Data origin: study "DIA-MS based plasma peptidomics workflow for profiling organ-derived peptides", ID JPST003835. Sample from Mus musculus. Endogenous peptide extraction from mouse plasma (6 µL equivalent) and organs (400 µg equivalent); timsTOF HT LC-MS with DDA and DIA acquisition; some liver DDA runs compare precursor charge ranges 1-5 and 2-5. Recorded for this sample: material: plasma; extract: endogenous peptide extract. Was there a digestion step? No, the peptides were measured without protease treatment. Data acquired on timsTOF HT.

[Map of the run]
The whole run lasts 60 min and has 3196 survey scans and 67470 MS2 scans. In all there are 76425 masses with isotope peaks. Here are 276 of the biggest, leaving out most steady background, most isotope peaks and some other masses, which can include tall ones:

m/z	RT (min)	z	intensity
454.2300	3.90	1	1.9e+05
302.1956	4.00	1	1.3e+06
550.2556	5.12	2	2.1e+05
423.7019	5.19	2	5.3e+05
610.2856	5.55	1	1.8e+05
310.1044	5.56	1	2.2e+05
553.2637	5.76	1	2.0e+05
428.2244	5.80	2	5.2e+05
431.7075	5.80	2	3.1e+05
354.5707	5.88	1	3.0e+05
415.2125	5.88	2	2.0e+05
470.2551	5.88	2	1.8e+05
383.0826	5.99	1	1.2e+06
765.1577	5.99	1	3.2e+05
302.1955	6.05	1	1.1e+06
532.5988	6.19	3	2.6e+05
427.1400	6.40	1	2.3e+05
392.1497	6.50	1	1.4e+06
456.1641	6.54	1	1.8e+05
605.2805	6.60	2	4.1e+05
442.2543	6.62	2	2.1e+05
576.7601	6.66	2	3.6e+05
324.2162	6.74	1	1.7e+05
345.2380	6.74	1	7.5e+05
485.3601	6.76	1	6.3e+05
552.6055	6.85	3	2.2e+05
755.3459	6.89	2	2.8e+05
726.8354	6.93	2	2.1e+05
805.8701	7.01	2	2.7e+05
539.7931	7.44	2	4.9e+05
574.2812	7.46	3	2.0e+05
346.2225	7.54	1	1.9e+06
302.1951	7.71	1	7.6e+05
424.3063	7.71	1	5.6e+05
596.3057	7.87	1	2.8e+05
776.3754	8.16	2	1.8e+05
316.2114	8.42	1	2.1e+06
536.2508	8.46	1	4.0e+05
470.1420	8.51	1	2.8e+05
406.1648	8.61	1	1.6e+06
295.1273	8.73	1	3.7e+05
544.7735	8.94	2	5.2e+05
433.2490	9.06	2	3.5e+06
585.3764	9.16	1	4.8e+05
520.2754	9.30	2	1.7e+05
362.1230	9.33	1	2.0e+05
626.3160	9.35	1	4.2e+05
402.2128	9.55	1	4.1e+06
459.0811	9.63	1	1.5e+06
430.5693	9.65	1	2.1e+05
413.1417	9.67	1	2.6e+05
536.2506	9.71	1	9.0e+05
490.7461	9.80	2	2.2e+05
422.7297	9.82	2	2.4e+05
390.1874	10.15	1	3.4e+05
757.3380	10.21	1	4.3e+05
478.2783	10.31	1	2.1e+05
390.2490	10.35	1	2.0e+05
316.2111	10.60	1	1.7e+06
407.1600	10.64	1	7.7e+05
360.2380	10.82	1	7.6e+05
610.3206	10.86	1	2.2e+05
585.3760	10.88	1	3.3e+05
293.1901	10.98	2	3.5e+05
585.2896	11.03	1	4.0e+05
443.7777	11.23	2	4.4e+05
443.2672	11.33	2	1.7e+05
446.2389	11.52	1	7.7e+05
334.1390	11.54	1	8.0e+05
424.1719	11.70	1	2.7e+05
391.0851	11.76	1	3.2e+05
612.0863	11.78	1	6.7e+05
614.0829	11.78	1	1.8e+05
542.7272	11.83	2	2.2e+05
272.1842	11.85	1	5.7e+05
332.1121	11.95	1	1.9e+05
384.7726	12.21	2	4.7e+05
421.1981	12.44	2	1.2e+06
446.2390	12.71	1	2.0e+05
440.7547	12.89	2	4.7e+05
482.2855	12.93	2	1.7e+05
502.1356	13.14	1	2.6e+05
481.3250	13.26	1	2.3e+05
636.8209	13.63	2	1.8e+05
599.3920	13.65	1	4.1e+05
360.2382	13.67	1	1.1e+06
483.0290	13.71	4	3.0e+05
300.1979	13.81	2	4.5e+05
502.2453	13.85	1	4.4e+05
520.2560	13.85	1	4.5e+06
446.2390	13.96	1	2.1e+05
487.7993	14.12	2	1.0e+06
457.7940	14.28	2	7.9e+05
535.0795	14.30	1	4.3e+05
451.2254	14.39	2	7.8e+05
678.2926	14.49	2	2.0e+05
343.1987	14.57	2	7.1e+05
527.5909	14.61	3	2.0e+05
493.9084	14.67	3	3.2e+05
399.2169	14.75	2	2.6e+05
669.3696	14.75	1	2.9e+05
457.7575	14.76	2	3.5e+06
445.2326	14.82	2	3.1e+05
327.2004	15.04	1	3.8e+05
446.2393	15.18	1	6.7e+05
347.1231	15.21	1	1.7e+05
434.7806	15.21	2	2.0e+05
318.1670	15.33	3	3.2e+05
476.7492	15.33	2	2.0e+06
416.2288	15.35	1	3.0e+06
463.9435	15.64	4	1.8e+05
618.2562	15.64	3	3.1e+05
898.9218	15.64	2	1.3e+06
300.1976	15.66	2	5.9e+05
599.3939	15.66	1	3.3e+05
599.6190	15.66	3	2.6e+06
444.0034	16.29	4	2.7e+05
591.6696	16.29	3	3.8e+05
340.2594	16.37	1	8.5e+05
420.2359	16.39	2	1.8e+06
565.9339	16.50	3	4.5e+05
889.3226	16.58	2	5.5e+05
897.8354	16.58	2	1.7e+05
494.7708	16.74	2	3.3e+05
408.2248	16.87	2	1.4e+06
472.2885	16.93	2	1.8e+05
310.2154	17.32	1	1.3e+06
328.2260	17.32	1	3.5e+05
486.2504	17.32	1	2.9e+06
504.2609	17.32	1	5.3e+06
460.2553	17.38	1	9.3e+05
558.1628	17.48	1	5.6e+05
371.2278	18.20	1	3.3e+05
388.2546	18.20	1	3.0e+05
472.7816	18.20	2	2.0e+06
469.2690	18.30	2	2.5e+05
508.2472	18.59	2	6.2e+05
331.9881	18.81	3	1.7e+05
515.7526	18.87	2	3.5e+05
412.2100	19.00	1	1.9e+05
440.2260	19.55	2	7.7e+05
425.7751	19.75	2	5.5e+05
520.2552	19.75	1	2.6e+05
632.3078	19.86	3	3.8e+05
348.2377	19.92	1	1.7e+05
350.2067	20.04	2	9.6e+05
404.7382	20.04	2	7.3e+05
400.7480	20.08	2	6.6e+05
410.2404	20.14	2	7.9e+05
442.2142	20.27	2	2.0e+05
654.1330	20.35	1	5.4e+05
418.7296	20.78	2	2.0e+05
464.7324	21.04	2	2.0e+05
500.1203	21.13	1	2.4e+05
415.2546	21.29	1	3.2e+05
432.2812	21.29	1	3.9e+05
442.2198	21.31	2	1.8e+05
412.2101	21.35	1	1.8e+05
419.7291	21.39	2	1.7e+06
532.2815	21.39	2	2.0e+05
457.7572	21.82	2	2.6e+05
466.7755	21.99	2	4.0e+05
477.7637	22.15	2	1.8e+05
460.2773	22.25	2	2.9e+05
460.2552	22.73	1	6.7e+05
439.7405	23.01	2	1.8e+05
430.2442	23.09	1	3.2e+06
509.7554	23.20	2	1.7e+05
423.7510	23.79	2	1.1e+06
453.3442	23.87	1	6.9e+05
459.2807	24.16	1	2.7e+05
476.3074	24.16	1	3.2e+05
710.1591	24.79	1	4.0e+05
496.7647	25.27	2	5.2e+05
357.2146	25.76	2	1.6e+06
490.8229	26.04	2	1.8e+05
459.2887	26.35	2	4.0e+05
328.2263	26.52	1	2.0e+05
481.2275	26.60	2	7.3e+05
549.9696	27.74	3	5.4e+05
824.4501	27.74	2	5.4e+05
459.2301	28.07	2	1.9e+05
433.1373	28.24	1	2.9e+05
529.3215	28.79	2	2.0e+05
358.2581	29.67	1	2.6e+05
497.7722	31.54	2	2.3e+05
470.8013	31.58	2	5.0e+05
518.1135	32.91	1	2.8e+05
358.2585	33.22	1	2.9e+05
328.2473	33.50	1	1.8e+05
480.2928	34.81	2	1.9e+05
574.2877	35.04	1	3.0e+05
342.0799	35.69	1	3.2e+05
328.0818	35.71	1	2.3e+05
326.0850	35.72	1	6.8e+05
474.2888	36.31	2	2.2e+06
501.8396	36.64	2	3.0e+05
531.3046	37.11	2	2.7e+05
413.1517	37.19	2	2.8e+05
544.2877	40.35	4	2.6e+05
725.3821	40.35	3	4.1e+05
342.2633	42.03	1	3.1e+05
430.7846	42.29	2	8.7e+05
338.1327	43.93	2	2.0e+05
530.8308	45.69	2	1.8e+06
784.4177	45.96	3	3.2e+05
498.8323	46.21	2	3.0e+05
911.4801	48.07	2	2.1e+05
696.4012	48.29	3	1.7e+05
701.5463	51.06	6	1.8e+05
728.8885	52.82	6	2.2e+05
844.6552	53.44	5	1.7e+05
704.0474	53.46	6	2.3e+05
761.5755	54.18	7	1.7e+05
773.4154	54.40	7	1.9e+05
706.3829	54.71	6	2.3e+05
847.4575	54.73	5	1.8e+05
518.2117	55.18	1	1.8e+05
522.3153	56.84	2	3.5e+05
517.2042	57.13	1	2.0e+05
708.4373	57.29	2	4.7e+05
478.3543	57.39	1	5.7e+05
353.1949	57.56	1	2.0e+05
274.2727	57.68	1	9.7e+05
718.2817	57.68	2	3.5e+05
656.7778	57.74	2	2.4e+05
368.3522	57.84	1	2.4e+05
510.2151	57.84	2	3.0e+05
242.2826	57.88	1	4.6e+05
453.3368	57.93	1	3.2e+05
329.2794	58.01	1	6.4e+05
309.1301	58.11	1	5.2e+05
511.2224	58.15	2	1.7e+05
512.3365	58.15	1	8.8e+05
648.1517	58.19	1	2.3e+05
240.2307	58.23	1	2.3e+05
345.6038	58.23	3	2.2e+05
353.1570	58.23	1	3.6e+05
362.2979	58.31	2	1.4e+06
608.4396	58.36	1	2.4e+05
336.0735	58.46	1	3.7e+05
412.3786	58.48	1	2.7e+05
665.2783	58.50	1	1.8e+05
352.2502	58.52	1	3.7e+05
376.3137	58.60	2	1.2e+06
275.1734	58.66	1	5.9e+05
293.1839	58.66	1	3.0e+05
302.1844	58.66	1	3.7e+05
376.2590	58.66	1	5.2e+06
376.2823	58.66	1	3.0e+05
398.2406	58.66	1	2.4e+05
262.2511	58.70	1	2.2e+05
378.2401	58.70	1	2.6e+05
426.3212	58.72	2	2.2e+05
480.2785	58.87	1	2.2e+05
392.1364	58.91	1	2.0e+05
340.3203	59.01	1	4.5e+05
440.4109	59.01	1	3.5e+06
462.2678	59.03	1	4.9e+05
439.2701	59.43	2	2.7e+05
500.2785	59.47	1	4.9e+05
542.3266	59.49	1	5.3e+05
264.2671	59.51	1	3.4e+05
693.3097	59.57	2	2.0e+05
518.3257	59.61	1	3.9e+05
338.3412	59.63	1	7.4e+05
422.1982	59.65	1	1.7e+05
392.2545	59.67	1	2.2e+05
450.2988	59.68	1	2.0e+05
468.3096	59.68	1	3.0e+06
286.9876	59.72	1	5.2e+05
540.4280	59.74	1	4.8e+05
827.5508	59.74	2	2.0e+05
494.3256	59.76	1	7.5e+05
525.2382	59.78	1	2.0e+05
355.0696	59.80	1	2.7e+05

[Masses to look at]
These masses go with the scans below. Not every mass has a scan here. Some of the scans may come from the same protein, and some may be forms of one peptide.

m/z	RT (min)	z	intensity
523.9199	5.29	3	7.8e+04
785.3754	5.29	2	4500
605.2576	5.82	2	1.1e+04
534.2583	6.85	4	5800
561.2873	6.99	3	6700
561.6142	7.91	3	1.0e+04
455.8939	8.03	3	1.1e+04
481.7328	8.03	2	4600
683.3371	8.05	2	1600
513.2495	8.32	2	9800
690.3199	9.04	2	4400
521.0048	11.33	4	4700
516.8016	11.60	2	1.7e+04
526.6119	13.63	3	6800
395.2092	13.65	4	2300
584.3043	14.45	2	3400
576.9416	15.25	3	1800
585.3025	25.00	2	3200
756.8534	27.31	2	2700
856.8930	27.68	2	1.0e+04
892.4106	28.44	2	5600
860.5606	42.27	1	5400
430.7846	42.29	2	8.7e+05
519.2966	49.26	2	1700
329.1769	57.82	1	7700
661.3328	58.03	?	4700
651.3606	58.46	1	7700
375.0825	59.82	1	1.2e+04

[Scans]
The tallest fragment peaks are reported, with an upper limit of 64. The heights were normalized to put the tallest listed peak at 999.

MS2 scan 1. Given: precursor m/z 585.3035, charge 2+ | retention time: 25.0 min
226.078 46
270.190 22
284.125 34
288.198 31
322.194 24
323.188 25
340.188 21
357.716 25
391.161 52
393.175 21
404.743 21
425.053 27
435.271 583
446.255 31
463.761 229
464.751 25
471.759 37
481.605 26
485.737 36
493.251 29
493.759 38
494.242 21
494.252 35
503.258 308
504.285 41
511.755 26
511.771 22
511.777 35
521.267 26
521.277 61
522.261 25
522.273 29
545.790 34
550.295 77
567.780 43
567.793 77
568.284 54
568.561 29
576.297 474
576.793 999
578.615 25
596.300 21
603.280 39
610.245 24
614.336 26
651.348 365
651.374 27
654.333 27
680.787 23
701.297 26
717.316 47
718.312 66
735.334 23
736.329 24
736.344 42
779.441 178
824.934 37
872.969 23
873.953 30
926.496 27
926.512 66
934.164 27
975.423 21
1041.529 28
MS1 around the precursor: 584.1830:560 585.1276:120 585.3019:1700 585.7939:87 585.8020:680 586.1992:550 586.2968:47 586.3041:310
Candidates:
#1 QDFKTDLRF [firm]
Explained peaks: precursor-17^2 576.793 | y3 435.271 | precursor-18^2 576.297 | y5 651.348 | y7^2 463.761 | y6 779.441 | y4 550.295 | y7 926.512 | b6-17 718.312 | b3 391.161 | b6-18 717.316 | b2-18 226.078 | b5-17 603.280 | b8-18^2 493.759 | b8-17^2 494.252 | y8 1041.529 | y8^2 521.267 | y2 322.194 | b6 735.334

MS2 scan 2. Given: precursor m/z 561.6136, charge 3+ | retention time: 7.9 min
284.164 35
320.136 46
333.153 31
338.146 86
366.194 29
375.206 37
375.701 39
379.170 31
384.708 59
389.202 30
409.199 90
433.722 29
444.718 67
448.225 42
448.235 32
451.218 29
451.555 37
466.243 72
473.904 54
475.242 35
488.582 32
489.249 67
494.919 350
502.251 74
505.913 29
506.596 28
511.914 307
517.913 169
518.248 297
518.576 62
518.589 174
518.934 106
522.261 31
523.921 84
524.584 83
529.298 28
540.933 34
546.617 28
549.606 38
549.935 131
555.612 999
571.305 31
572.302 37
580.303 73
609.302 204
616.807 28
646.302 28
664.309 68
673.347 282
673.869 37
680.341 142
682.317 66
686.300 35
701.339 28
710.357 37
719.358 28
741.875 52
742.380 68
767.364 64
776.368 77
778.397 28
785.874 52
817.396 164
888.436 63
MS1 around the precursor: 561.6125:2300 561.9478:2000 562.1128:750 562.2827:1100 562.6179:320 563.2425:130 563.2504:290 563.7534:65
Candidates:
#1 EAHKSEIAHRYNDL [firm]
Explained peaks: precursor-18^3 555.612 | y12^3 494.919 | y11^2 673.347 | y10^2 609.302 | y6 817.396 | y5 680.341 | y6^2 409.199 | b3 338.146 | b13^2 776.368 | b9^2 502.251 | b10^2 580.303 | b4 466.243 | y12^2 iso1 742.380 | b6-18 664.309 | y7^2 444.718 | b6 682.317 | b13-18^2 767.364 | y7 888.436 | y12^2 741.875 | b3-18 320.136 | b4-18 448.235 | b7-18^2 389.202 | b8^2 433.722

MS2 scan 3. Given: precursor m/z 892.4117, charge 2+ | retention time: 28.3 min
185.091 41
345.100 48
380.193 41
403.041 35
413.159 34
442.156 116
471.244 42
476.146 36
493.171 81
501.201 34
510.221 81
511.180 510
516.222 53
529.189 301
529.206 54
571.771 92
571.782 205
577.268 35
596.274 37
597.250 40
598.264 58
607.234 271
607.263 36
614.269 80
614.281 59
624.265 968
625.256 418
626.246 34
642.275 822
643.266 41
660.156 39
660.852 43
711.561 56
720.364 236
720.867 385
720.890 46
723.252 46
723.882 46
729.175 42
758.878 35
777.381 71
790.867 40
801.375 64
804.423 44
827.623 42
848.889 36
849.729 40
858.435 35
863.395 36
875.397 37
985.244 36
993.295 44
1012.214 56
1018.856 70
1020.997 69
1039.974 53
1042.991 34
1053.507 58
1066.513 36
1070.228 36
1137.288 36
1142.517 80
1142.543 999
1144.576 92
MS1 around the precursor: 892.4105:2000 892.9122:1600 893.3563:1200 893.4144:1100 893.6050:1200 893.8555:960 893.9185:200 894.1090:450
Candidates:
#1 DDNPSLPPFERPEAEA [good]
Explained peaks: y10 1142.543 | b6-18 624.265 | b6 642.275 | b5-18 511.180 | b6-17 625.256 | y13^2 iso1 720.867 | b5 529.189 | y13^2 720.364 | y10^2 571.782 | b4 442.156 | y14^2 777.381 | y7 801.375 | a6 614.281 | y5 516.222 | b3 345.100 | internal PS 185.091

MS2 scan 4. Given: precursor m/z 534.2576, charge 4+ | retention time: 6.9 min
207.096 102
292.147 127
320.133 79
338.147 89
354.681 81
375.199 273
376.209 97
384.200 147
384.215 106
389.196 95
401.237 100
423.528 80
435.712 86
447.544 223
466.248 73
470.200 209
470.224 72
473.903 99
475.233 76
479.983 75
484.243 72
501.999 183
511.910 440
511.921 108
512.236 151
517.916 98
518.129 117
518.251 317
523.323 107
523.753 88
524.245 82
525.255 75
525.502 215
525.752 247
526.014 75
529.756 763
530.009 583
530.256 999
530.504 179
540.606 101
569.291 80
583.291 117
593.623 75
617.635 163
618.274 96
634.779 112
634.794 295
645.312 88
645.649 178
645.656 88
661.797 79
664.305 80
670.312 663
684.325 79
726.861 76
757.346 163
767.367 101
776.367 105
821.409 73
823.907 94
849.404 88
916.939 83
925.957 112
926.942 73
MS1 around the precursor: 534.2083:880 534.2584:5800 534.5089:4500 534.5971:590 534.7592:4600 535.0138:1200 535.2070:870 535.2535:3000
Compared with scan 2, the neutral mass is about 451.18 Da heavier. The peaks in common include that scan's b3, b4 and b13^2. Shifted by that mass, divided by the ion's charge: that scan's y6^2 to 634.794 (y10^2 here), y7^2 to 670.312 (y11^2 here), y12^3 to 645.312 (y16^3 here).
Candidates:
#1 EAHKSEIAHRYNDLGEQH [firm]
Explained peaks: precursor-17^4 iso1 530.256 | precursor-18^4 529.756 | y11^2 670.312 | precursor-17^4 530.009 | y10^2 634.794 | y4 470.200 | y17^4 501.999 | precursor-17^4 iso2 530.504 | y16^3 iso1 645.649 | b16^3 617.635 | y5^2 292.147 | y5 583.291 | b16^2 925.957 | b13^2 776.367 | y3^2 207.096 | b13-18^2 767.367 | b13^3 517.916 | b7-18^2 389.196 | b14-18^2 823.907 | b3 338.147 | y16^3 645.312 | b8-17 849.404 | b16-18^2 916.939 | b6-18 664.305 | y10^3 423.528 | b3-18 320.133 | y11-17^2 661.797 | y12^2 726.861 | b4 466.248

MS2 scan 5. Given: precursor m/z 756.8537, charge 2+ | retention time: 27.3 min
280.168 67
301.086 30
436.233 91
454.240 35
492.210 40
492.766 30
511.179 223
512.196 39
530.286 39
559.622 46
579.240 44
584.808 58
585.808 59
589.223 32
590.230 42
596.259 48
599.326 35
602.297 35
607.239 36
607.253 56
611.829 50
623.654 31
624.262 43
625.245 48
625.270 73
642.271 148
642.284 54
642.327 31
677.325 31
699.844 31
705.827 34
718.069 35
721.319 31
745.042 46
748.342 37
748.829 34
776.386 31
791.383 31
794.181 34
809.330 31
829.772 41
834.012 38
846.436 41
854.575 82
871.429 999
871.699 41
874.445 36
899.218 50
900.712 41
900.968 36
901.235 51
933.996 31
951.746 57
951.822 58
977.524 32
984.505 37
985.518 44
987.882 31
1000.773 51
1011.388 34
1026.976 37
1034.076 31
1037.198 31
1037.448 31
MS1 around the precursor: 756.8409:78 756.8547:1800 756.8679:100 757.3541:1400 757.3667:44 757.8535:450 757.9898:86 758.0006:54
Compared with scan 3, the neutral mass is about 271.12 Da lighter. Shared peaks include scan 3's b6. Shifted by that mass, divided by the ion's charge: that scan's y10 to 871.429 (y7 here), y13^2 to 584.808 (y10^2 here).
Candidates:
#1 DDNPSLPPFERPE [good]
Explained peaks: y7 871.429 | b5-18 511.179 | b6 642.271 | y10^2 584.808 | b6-17 625.245 | b6-18 624.262 | precursor-17^2 748.342 | y8 984.505 | y5 677.325 | b7-18 721.319 | y8^2 492.766

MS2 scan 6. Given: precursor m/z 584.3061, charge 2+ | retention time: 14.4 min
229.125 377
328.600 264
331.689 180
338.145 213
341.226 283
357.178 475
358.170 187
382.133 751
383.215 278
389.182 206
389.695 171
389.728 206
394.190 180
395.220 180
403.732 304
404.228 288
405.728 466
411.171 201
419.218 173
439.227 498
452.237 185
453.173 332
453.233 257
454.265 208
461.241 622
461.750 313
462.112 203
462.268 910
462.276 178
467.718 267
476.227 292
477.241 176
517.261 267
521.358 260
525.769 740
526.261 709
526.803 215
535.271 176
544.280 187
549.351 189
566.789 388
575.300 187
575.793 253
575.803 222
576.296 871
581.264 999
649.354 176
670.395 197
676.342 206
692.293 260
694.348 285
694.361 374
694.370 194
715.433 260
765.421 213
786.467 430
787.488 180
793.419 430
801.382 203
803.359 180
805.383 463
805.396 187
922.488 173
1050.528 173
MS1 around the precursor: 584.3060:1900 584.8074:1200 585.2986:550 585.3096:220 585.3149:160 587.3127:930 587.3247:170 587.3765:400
Candidates:
#1 DEHAKLVQEV [firm]
Explained peaks: b5 581.264 | y8^2 462.268 | b3 382.133 | b9^2 525.769 | b8^2 461.241 | y3-18 357.178 | y7 786.467 | b7 793.419 | b4 453.173 | b6 694.348 | y6 715.433 | precursor-17^2 575.793 | precursor-18^2 iso1 575.803 | internal EHA 338.145 | a7 765.421 | b6-18 676.342 | precursor-18^2 575.300 | b8-18^2 452.237 | b9 1050.528

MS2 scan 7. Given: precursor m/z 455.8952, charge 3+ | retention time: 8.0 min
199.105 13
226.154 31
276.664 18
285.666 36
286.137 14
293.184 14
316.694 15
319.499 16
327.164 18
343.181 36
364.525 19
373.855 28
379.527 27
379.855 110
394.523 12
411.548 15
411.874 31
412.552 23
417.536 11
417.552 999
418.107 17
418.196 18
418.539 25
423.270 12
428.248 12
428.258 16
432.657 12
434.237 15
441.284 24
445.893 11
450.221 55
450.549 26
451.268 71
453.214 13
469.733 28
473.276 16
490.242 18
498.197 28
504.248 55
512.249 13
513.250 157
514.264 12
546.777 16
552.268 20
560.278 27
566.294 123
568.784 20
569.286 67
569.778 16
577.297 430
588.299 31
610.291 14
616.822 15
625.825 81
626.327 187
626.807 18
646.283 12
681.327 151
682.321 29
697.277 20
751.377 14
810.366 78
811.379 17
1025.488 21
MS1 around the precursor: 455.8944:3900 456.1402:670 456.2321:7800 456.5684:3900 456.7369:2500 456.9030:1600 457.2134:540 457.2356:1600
Candidates:
#1 DPKSKEDDRYL [firm]
Explained peaks: y10^3 417.552 | y9^2 577.297 | y8^2 513.250 | y5 681.327 | y4 566.294 | y10^2 625.825 | y6 810.366 | y3 451.268 | y8-18^2 504.248 | precursor-17^3 450.221 | b6^2 343.181 | y7^2 469.733 | internal PKSK 441.284 | y8 1025.488 | y9-17^2 568.784 | internal KSKE 473.276 | y3-17 434.237 | y10-18^2 616.822

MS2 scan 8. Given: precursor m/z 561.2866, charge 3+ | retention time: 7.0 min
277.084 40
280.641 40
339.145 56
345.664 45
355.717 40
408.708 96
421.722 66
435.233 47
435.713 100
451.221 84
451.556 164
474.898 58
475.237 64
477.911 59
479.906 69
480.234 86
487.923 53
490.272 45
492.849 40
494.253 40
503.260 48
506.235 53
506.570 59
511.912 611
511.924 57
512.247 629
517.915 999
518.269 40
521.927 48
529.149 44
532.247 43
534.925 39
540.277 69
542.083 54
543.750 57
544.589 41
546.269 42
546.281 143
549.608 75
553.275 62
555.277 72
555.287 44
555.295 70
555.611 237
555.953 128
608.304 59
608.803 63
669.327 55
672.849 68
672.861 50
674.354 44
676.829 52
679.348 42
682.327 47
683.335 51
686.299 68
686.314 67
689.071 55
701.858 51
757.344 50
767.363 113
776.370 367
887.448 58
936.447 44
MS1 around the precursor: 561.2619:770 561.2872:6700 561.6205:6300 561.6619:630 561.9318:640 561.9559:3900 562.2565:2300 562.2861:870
Compared with scan 2, the neutral mass is about 0.98 Da lighter. Recurring here: scan 2's b6 and b13^2. Shifted by that mass, divided by the ion's charge: scan 2's y5 to 679.348, y6^2 to 408.708, y7 to 887.448, y10^2 to 608.803, y11^2 to 672.849.
Candidates:
#1 EAHKSEIAHRYNDL-[Amidated] [firm]
Explained peaks: b13^2 776.370 | precursor-17^3 555.611 | b13-18^2 767.363 | y7-17^2 435.713 | y6^2 408.708 | precursor-18^3 555.277 | y11^2 672.849 | y10^2 608.803 | b5 553.275 | y7 887.448 | b6 682.327 | y5 679.348 | y13^3 518.269

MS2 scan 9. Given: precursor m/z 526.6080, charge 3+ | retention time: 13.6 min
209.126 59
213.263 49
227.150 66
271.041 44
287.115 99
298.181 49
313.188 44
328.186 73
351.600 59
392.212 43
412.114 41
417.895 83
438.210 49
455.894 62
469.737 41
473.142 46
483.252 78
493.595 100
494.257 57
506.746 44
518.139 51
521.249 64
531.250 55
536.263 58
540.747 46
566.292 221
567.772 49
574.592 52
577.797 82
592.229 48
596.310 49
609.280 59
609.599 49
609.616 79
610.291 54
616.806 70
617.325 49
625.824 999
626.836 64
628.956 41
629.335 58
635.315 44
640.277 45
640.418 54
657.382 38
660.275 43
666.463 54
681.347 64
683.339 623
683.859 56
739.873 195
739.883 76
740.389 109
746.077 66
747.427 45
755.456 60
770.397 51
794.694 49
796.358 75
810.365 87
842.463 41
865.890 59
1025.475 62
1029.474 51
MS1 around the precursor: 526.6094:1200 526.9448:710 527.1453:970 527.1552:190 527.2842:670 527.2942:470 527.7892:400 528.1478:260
Against scan 7, the neutral mass is about 212.14 Da heavier. The peaks in common include scan 7's y4, y6, y7^2, y8 and y10^2.
Candidates:
#1 VLDPKSKEDDRYL [firm]
Explained peaks: y10^2 625.824 | y11^2 683.339 | y4 566.292 | y12^2 739.873 | y6 810.365 | b3 328.186 | y10-18^2 616.806 | y11^3 455.894 | y8 1025.475 | internal PKS 313.188 | y7^2 469.737

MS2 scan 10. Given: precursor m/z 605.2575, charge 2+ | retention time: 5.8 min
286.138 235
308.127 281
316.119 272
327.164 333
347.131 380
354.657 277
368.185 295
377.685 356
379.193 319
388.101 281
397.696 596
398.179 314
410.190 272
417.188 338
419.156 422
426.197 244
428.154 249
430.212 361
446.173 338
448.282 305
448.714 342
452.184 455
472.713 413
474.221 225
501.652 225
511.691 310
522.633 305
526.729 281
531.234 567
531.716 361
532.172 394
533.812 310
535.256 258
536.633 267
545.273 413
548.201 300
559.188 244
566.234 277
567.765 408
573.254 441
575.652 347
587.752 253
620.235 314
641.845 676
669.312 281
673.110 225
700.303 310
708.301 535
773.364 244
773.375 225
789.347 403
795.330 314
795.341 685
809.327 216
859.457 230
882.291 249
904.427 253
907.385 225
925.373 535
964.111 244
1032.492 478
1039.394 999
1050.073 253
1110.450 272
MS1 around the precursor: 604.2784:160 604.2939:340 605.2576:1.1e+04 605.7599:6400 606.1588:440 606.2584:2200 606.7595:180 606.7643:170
Candidates:
#1 VADESAANCDKS [firm]
Explained peaks: y10 1039.394 | y7 708.301 | y4 452.184 | b6 573.254 | y6-17 620.235 | y8 795.330 | y10-17^2 511.691 | y7^2 354.657 | y5 566.234 | y11 1110.450 | b3 286.138

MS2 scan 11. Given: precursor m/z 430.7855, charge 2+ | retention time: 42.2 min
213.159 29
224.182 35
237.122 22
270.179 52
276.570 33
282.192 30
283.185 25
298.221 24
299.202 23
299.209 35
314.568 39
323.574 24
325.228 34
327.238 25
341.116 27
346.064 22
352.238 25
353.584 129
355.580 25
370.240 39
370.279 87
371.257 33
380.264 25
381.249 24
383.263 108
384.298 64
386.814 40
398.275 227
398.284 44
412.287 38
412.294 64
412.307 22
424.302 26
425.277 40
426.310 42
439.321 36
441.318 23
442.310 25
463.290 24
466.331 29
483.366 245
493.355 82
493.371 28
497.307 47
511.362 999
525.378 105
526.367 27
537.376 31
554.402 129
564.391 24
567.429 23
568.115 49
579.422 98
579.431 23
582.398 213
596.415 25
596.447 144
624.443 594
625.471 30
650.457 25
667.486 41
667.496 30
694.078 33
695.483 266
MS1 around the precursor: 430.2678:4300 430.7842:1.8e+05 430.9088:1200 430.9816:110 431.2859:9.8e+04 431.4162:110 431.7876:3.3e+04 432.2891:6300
Candidates:
#1 KGLVLIAF [good]
Explained peaks: b5 511.362 | b6 624.443 | b7 695.483 | a5 483.366 | b4 398.275 | a6 596.447 | internal GLVL 383.263 | a4 370.279 | b5-18 493.355 | internal GLV 270.179 | a7 667.486 | b3 299.209 | internal LV 213.159 | b4-18 380.264 | b4-17 381.249 | y4 463.290 | y2 237.122

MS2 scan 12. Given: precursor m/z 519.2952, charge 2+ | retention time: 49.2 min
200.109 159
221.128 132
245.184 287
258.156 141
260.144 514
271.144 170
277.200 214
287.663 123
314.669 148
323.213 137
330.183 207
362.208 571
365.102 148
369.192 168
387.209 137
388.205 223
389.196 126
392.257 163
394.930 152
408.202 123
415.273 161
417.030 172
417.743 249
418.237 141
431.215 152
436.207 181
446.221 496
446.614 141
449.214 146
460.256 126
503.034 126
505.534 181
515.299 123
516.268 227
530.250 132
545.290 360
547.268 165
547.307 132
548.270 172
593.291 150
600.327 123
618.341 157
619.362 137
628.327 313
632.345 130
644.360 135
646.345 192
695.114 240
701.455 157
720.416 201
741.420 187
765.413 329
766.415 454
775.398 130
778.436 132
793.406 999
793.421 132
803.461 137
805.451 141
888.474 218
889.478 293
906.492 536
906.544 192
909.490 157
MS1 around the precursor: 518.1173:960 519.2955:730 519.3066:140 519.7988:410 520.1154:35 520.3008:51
Candidates:
#1 MKWVTFLL [firm]
Explained peaks: b6 793.406 | internal TFL 362.208 | b7 906.492 | b2 260.144 | b3 446.221 | b4 545.290 | a6 765.413 | b5-18 628.327 | b7-17 889.478 | y2 245.184 | b6-18^2 388.205 | b7-18 888.474 | b5 646.345 | y7 906.544 | y3 392.257 | a5 618.341 | b5-18^2 314.669 | y6 778.436 | b6-18 775.398 | internal KWVT 515.299

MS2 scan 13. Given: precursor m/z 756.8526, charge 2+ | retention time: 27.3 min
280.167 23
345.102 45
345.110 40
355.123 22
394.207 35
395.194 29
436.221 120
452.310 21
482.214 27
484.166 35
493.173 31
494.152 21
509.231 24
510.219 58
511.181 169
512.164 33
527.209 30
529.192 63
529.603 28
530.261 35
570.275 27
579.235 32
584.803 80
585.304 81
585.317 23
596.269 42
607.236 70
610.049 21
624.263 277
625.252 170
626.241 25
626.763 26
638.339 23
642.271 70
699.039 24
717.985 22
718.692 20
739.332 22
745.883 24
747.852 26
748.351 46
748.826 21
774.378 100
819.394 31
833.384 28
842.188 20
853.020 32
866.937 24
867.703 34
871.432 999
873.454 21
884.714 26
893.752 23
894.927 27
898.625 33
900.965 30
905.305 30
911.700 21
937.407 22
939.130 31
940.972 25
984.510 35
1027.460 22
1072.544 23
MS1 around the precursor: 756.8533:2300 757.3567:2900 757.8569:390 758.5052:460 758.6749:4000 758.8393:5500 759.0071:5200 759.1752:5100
The same precursor as scan 5 and at about the same time. Shared peaks include scan 5's b6, y7, y8 and y10^2.
Candidates:
#1 DDNPSLPPFERPE [good]
Explained peaks: y7 871.432 | b6-18 624.263 | b6-17 625.252 | b5-18 511.181 | y7^2 436.221 | y6 774.378 | y10^2 iso1 585.304 | y10^2 584.803 | b6 642.271 | b5 529.192 | precursor-17^2 748.351 | b3 345.102 | y8 984.510 | y4 530.261 | b5-17 512.164 | precursor-18^2 747.852 | b7 739.332

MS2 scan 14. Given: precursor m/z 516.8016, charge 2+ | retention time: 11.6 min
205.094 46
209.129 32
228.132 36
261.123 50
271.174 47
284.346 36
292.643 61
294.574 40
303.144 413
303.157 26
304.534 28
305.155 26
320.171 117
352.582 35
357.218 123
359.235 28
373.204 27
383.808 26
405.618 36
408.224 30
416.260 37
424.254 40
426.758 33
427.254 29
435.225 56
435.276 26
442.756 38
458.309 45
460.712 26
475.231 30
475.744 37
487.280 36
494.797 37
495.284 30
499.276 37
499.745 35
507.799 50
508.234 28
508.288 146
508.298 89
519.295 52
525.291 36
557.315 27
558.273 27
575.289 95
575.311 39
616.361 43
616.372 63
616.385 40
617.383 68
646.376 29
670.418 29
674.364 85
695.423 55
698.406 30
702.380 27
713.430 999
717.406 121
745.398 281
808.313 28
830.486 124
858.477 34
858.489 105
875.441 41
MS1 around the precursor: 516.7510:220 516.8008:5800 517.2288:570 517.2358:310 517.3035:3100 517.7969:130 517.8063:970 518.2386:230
Candidates:
#1 YRPGTVALR [firm]
Explained peaks: y7 713.430 | b2-17 303.144 | b7 745.398 | precursor-17^2 508.288 | a8 830.486 | y7^2 357.218 | a7 717.406 | b2 320.171 | b8 858.489 | b5 575.289 | b6 674.364 | y6 616.372 | y7-18 695.423 | precursor-18^2 507.799 | y2-17 271.174 | y4 458.309 | y8-17^2 426.758 | y3 359.235 | b7^2 373.204 | b5-17 558.273 | y8^2 435.276

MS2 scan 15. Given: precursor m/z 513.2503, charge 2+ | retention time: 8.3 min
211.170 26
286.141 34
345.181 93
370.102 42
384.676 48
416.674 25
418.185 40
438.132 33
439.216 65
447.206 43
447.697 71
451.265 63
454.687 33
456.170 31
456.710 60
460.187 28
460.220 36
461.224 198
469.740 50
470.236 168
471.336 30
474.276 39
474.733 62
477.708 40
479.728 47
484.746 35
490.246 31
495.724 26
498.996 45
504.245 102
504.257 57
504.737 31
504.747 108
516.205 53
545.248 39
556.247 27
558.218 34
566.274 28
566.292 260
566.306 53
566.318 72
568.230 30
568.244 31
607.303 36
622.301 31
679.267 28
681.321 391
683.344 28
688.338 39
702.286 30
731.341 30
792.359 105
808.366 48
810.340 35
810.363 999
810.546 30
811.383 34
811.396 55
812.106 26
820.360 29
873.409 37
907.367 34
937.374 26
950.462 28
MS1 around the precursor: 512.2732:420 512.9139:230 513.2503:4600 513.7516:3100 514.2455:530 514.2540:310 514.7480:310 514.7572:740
Against scan 7, the neutral mass is about 340.18 Da lighter. Shared peaks include that scan's y3, y4, y5, y6 and y7^2.
Candidates:
#1 SKEDDRYL [firm]
Explained peaks: y6 810.363 | y5 681.321 | y4 566.292 | y7-17^2 461.224 | precursor-18^2 iso1 504.747 | y6-18 792.359 | precursor-18^2 504.245 | b3 345.181 | b7^2 447.697 | y3 451.265 | internal EDDR 516.205 | y7^2 469.740 | precursor-17^2 504.737 | b6 731.341

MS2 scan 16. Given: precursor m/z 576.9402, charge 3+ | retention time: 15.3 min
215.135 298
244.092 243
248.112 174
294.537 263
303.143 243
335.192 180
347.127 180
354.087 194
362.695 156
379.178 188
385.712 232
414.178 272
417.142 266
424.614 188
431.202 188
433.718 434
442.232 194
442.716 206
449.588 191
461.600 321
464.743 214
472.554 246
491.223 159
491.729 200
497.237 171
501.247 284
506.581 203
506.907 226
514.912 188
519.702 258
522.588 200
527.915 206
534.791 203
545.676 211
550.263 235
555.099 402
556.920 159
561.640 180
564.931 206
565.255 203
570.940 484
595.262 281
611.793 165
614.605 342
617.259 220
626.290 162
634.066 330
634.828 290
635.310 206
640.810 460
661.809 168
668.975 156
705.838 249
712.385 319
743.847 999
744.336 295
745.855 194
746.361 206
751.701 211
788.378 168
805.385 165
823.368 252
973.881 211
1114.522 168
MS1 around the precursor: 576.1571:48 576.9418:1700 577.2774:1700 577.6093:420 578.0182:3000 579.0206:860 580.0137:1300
Candidates:
#1 EIAHRYNDLGEQHF [good]
Explained peaks: y12^2 743.847 | precursor-18^3 570.940 | b11-18^2 640.810 | b7-18^2 433.718 | a2 215.135 | y3-17 414.178 | y2 303.143 | y5 617.259 | b7^2 442.716 | b8-17^2 491.729 | y3 431.202 | b8-18^2 491.223

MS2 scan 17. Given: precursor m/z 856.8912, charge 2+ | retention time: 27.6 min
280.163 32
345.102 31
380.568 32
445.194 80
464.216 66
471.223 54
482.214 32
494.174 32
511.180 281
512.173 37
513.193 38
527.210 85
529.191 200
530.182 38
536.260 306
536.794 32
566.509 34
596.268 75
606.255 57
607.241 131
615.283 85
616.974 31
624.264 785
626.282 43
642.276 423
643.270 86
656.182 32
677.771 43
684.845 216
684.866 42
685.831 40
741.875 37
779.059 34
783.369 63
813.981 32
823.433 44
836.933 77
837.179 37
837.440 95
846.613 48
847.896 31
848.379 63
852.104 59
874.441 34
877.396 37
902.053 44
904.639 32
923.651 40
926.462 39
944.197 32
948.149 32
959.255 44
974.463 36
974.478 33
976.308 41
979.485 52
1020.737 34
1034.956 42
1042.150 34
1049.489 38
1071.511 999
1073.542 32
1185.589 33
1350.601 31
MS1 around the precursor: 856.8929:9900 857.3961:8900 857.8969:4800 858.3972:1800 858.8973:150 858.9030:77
Compared with scan 3, this peptide measures about 71.04 Da lighter. The peaks in common include scan 3's b3, b5 and b6. Moved by the same mass, divided by the ion's charge: scan 3's y10 to 1071.511 (y9 here), y10^2 to 536.260 (y9^2 here), y13^2 to 684.845 (y12^2 here), y14^2 to 741.875 (y13^2 here).
Candidates:
#1 DDNPSLPPFERPEAE [firm]
Explained peaks: y9 1071.511 | b6-18 624.264 | b6 642.276 | y9^2 536.260 | b5-18 511.180 | y12^2 684.845 | b5 529.191 | y4 445.194 | precursor-17^2 848.379 | b14^2 783.369 | internal PPFE 471.223 | b11-17^2 626.282 | y7 877.396 | y13^2 741.875 | y8 974.463 | b3 345.102 | precursor-18^2 847.896

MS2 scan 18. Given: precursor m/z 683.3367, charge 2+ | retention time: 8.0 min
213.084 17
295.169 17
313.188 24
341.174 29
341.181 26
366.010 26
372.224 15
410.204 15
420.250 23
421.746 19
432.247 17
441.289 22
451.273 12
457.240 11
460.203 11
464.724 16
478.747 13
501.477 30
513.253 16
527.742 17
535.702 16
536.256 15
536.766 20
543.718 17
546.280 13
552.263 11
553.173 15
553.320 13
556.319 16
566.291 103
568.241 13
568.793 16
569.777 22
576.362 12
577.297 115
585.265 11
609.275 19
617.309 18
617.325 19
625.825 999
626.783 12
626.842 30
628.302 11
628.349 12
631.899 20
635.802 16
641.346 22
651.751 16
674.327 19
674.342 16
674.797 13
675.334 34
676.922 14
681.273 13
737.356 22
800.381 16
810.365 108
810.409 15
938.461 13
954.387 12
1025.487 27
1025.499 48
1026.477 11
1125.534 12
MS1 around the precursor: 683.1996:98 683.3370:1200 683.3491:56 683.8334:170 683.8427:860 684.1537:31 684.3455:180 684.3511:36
Same neutral mass as scan 7, in a different charge state and at about the same time. Recurring here: scan 7's y3, y4, y6, y8, y8^2, y9^2 and y10^2.
Candidates:
#1 DPKSKEDDRYL [firm]
Explained peaks: y10^2 625.825 | y9^2 577.297 | y6 810.365 | y4 566.291 | y8 1025.487 | b3 341.181 | a3 313.188 | b10-17^2 609.275 | precursor-18^2 674.327 | y10-17^2 617.309 | b2 213.084 | y2 295.169 | b9-17^2 527.742 | b7 800.381 | y8^2 513.253 | b5 556.319 | y9-17^2 568.793 | b4-18 410.204 | b9^2 536.256 | y7 938.461 | y3 451.273 | internal SKED 460.203

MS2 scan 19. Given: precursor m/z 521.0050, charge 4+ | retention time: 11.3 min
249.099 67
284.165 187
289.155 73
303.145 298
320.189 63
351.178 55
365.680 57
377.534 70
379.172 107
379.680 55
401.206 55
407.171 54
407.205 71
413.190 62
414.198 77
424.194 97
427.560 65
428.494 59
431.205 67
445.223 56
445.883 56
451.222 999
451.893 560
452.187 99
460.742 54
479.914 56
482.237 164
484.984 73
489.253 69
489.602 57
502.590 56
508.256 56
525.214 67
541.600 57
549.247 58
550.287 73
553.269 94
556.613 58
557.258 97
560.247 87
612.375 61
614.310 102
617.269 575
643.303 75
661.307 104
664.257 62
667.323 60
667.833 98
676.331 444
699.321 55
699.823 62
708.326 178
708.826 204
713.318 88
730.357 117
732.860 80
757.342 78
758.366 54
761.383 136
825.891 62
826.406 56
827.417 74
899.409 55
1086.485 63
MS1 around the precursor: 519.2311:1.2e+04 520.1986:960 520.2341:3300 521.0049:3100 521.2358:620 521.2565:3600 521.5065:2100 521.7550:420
Relative to scan 16, the neutral mass is about 352.19 Da heavier. Recurring here: that scan's y2, y3 and y5.
Candidates:
#1 HKSEIAHRYNDLGEQHF [good]
Explained peaks: b11^3 451.222 | y5 617.269 | b11^2 676.331 | y2 303.145 | y11^2 iso1 708.826 | y11^2 708.326 | b4 482.237 | b13^2 761.383 | y6 730.357 | internal GEQH 452.187 | y4 560.247 | y3 431.205 | y11-18^2 iso1 699.823 | b11-18^2 667.323 | y6^2 365.680 | internal SEIA 401.206 | y11-18^2 699.321

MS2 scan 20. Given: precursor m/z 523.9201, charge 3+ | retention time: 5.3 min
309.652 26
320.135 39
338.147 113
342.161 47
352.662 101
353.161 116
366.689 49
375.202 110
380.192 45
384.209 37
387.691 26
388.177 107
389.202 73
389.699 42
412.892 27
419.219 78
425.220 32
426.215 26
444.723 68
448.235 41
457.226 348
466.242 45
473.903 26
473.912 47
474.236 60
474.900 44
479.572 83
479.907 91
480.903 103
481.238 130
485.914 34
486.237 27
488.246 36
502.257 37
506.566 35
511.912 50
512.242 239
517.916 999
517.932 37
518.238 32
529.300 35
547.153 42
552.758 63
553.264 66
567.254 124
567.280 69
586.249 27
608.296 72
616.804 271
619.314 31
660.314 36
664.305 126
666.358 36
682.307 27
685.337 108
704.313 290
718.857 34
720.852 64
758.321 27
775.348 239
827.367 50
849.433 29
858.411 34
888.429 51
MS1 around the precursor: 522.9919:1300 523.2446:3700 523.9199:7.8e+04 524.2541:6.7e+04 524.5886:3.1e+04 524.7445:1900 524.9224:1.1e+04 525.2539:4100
Against scan 2, the neutral mass is about 113.08 Da lighter. Recurring here: that scan's b3, b4, b6 and b9^2. Moved by the same mass, divided by the ion's charge: that scan's y5 to 567.254 (y4 here), y6 to 704.313 (y5 here), y6^2 to 352.662 (y5^2 here), y7 to 775.348 (y6 here), y7^2 to 388.177 (y6^2 here).
Candidates:
#1 EAHKSEIAHRYND [firm]
Explained peaks: precursor-18^3 517.916 | y11^3 457.226 | y5 704.313 | y10^2 616.804 | y6 775.348 | y12^3 iso1 481.238 | b6-18 664.305 | y4 567.254 | b3 338.147 | y11^2 685.337 | y6^2 388.177 | y12^3 480.903 | y5^2 352.662 | b7-18^2 389.202 | y10-17^2 608.296 | y7^2 444.723 | b5 553.264 | y12^2 720.852 | y9^2 552.758 | y7 888.429 | b4 466.242 | b4-18 448.235 | b3-18 320.135 | b9^2 502.257 | b12^2 718.857 | precursor-17^3 518.238 | b6 682.307 | y6-17 758.321

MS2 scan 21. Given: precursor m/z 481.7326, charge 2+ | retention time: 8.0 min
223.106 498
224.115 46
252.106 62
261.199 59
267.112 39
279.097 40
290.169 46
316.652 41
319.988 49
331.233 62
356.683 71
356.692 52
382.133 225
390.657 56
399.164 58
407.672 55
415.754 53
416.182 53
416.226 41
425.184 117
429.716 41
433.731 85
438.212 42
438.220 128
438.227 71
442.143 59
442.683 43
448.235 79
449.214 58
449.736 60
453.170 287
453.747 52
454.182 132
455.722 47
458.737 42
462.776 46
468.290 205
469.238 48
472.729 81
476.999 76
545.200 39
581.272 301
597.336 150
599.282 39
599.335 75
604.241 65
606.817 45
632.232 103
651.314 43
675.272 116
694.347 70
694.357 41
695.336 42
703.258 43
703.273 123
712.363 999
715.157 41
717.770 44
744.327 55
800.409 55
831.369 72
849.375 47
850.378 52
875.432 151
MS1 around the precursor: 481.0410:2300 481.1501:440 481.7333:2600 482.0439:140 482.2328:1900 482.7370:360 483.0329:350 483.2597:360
Candidates:
#1 SYDEHAKL [firm]
Explained peaks: y6 712.363 | a2 223.106 | internal DEHA 453.170 | internal DEH 382.133 | y4 468.290 | y7 875.432 | y5 597.336 | y7^2 438.220 | b6 703.273 | a6 675.272 | b5 632.232 | precursor-18^2 472.729 | b7 831.369 | y6^2 356.683 | y6-18 694.347 | y3 331.233 | b7-17^2 407.672 | b7^2 416.182 | y5-18^2 290.169 | y6-17 695.336 | internal YD 279.097 | internal YDEH 545.200

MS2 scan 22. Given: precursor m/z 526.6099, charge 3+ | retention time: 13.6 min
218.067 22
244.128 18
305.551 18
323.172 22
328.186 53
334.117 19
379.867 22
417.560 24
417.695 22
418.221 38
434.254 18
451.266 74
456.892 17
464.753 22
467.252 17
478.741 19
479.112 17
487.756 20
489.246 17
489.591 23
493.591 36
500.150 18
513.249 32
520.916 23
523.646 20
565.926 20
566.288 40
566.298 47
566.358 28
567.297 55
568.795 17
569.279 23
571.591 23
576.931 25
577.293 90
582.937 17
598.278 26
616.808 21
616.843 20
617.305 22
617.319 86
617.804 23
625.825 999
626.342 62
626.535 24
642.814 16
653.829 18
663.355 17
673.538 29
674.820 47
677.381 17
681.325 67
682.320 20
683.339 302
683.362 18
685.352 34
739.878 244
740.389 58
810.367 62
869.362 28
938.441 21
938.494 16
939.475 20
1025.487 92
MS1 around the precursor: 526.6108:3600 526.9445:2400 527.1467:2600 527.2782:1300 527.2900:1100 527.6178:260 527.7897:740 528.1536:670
Same precursor as scan 9 and at about the same time. The peaks in common include that scan's b3, y4, y6, y8, y10^2, y11^2 and y12^2.
Candidates:
#1 VLDPKSKEDDRYL [firm]
Explained peaks: y10^2 625.825 | y11^2 683.339 | y12^2 739.878 | y8 1025.487 | y9^2 577.293 | y3 451.266 | y5 681.325 | y6 810.367 | b3 328.186 | y11-17^2 674.820 | y4 566.288 | y12^3 493.591 | internal PKSKED 685.352 | y8^2 513.249 | y10-17^2 iso1 617.804 | y10-17^2 617.305 | y7 938.441 | y10-18^2 616.808

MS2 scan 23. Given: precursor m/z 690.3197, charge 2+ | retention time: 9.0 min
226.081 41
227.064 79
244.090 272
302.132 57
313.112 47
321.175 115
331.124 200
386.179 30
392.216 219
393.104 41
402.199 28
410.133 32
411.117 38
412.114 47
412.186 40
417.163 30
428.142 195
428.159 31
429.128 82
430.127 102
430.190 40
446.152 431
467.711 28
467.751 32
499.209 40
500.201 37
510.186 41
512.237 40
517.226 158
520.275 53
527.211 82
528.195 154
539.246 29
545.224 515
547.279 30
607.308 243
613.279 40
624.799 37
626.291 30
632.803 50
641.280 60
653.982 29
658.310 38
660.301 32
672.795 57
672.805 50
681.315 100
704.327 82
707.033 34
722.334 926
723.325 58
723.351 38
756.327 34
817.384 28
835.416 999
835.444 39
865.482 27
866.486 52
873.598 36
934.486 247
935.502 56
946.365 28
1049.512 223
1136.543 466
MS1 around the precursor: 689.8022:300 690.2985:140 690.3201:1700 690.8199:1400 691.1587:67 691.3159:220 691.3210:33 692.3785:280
Candidates:
#1 DQSDVIDSQASSK [firm]
Explained peaks: y8 835.416 | y7 722.334 | b5 545.224 | y11 1136.543 | b4 446.152 | b2 244.090 | y9 934.486 | y6 607.308 | y10 1049.512 | y4 392.216 | b3 331.124 | b4-18 428.142 | a5 517.226 | b5-17 528.195 | y3 321.175 | precursor-18^2 681.315 | y7-18 704.327 | b4-17 429.128 | b5-18 527.211 | b2-17 227.064 | b6-17 641.280 | y5 520.275 | y12^2 632.803 | b3-18 313.112 | b2-18 226.081 | b6 658.310 | y9^2 467.751

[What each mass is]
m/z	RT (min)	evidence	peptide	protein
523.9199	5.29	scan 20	EAHKSEIAHRYND	Alb
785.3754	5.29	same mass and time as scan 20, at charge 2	EAHKSEIAHRYND	Alb
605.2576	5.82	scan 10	VADESAANCDKS	Alb
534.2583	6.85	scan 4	EAHKSEIAHRYNDLGEQH	Alb
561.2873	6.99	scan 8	EAHKSEIAHRYNDL-[Amidated]	Alb
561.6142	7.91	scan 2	EAHKSEIAHRYNDL	Alb
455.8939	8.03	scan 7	DPKSKEDDRYL	Spp1
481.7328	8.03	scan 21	SYDEHAKL	Alb
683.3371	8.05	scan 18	DPKSKEDDRYL	Spp1
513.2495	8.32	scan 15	SKEDDRYL	Spp1
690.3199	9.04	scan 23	DQSDVIDSQASSK	Spp1
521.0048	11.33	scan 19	HKSEIAHRYNDLGEQHF	Alb
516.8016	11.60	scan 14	YRPGTVALR	H3-3a (or a close relative)
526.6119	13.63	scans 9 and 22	VLDPKSKEDDRYL	Spp1
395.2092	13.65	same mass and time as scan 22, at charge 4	VLDPKSKEDDRYL	Spp1
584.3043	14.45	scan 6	DEHAKLVQEV	Alb
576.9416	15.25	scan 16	EIAHRYNDLGEQHF	Alb
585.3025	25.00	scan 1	QDFKTDLRF	H3-3a (or a close relative)
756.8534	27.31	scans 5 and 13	DDNPSLPPFERPE	Alb
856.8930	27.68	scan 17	DDNPSLPPFERPEAE	Alb
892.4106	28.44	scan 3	DDNPSLPPFERPEAEA	Alb
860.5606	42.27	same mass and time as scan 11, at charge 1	KGLVLIAF	Alb
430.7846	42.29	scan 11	KGLVLIAF	Alb
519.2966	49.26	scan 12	MKWVTFLL	Alb
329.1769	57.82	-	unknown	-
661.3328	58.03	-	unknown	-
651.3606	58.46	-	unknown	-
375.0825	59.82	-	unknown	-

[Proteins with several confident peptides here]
- Scans 1 and 14: 2 peptides of Histone H3.3 (H3-3a, P84244). These scans cover residues 42-50 and 77-85 of its 136 residues. Each could also come from a close relative.
- Scans 2, 3, 4, 5, 6, 8, 10, 11, 12, 13, 16, 17, 19, 20 and 21: 13 peptides of Albumin (Alb, P07724). These scans cover residues 1-8, 25-51, 59-70, 78-89 and 131-146 of its 608 residues.
- Scans 7, 9, 15, 18, 22 and 23: 4 peptides of Osteopontin (Spp1, P10923). These scans cover residues 236-248 and 266-278 of its 294 residues.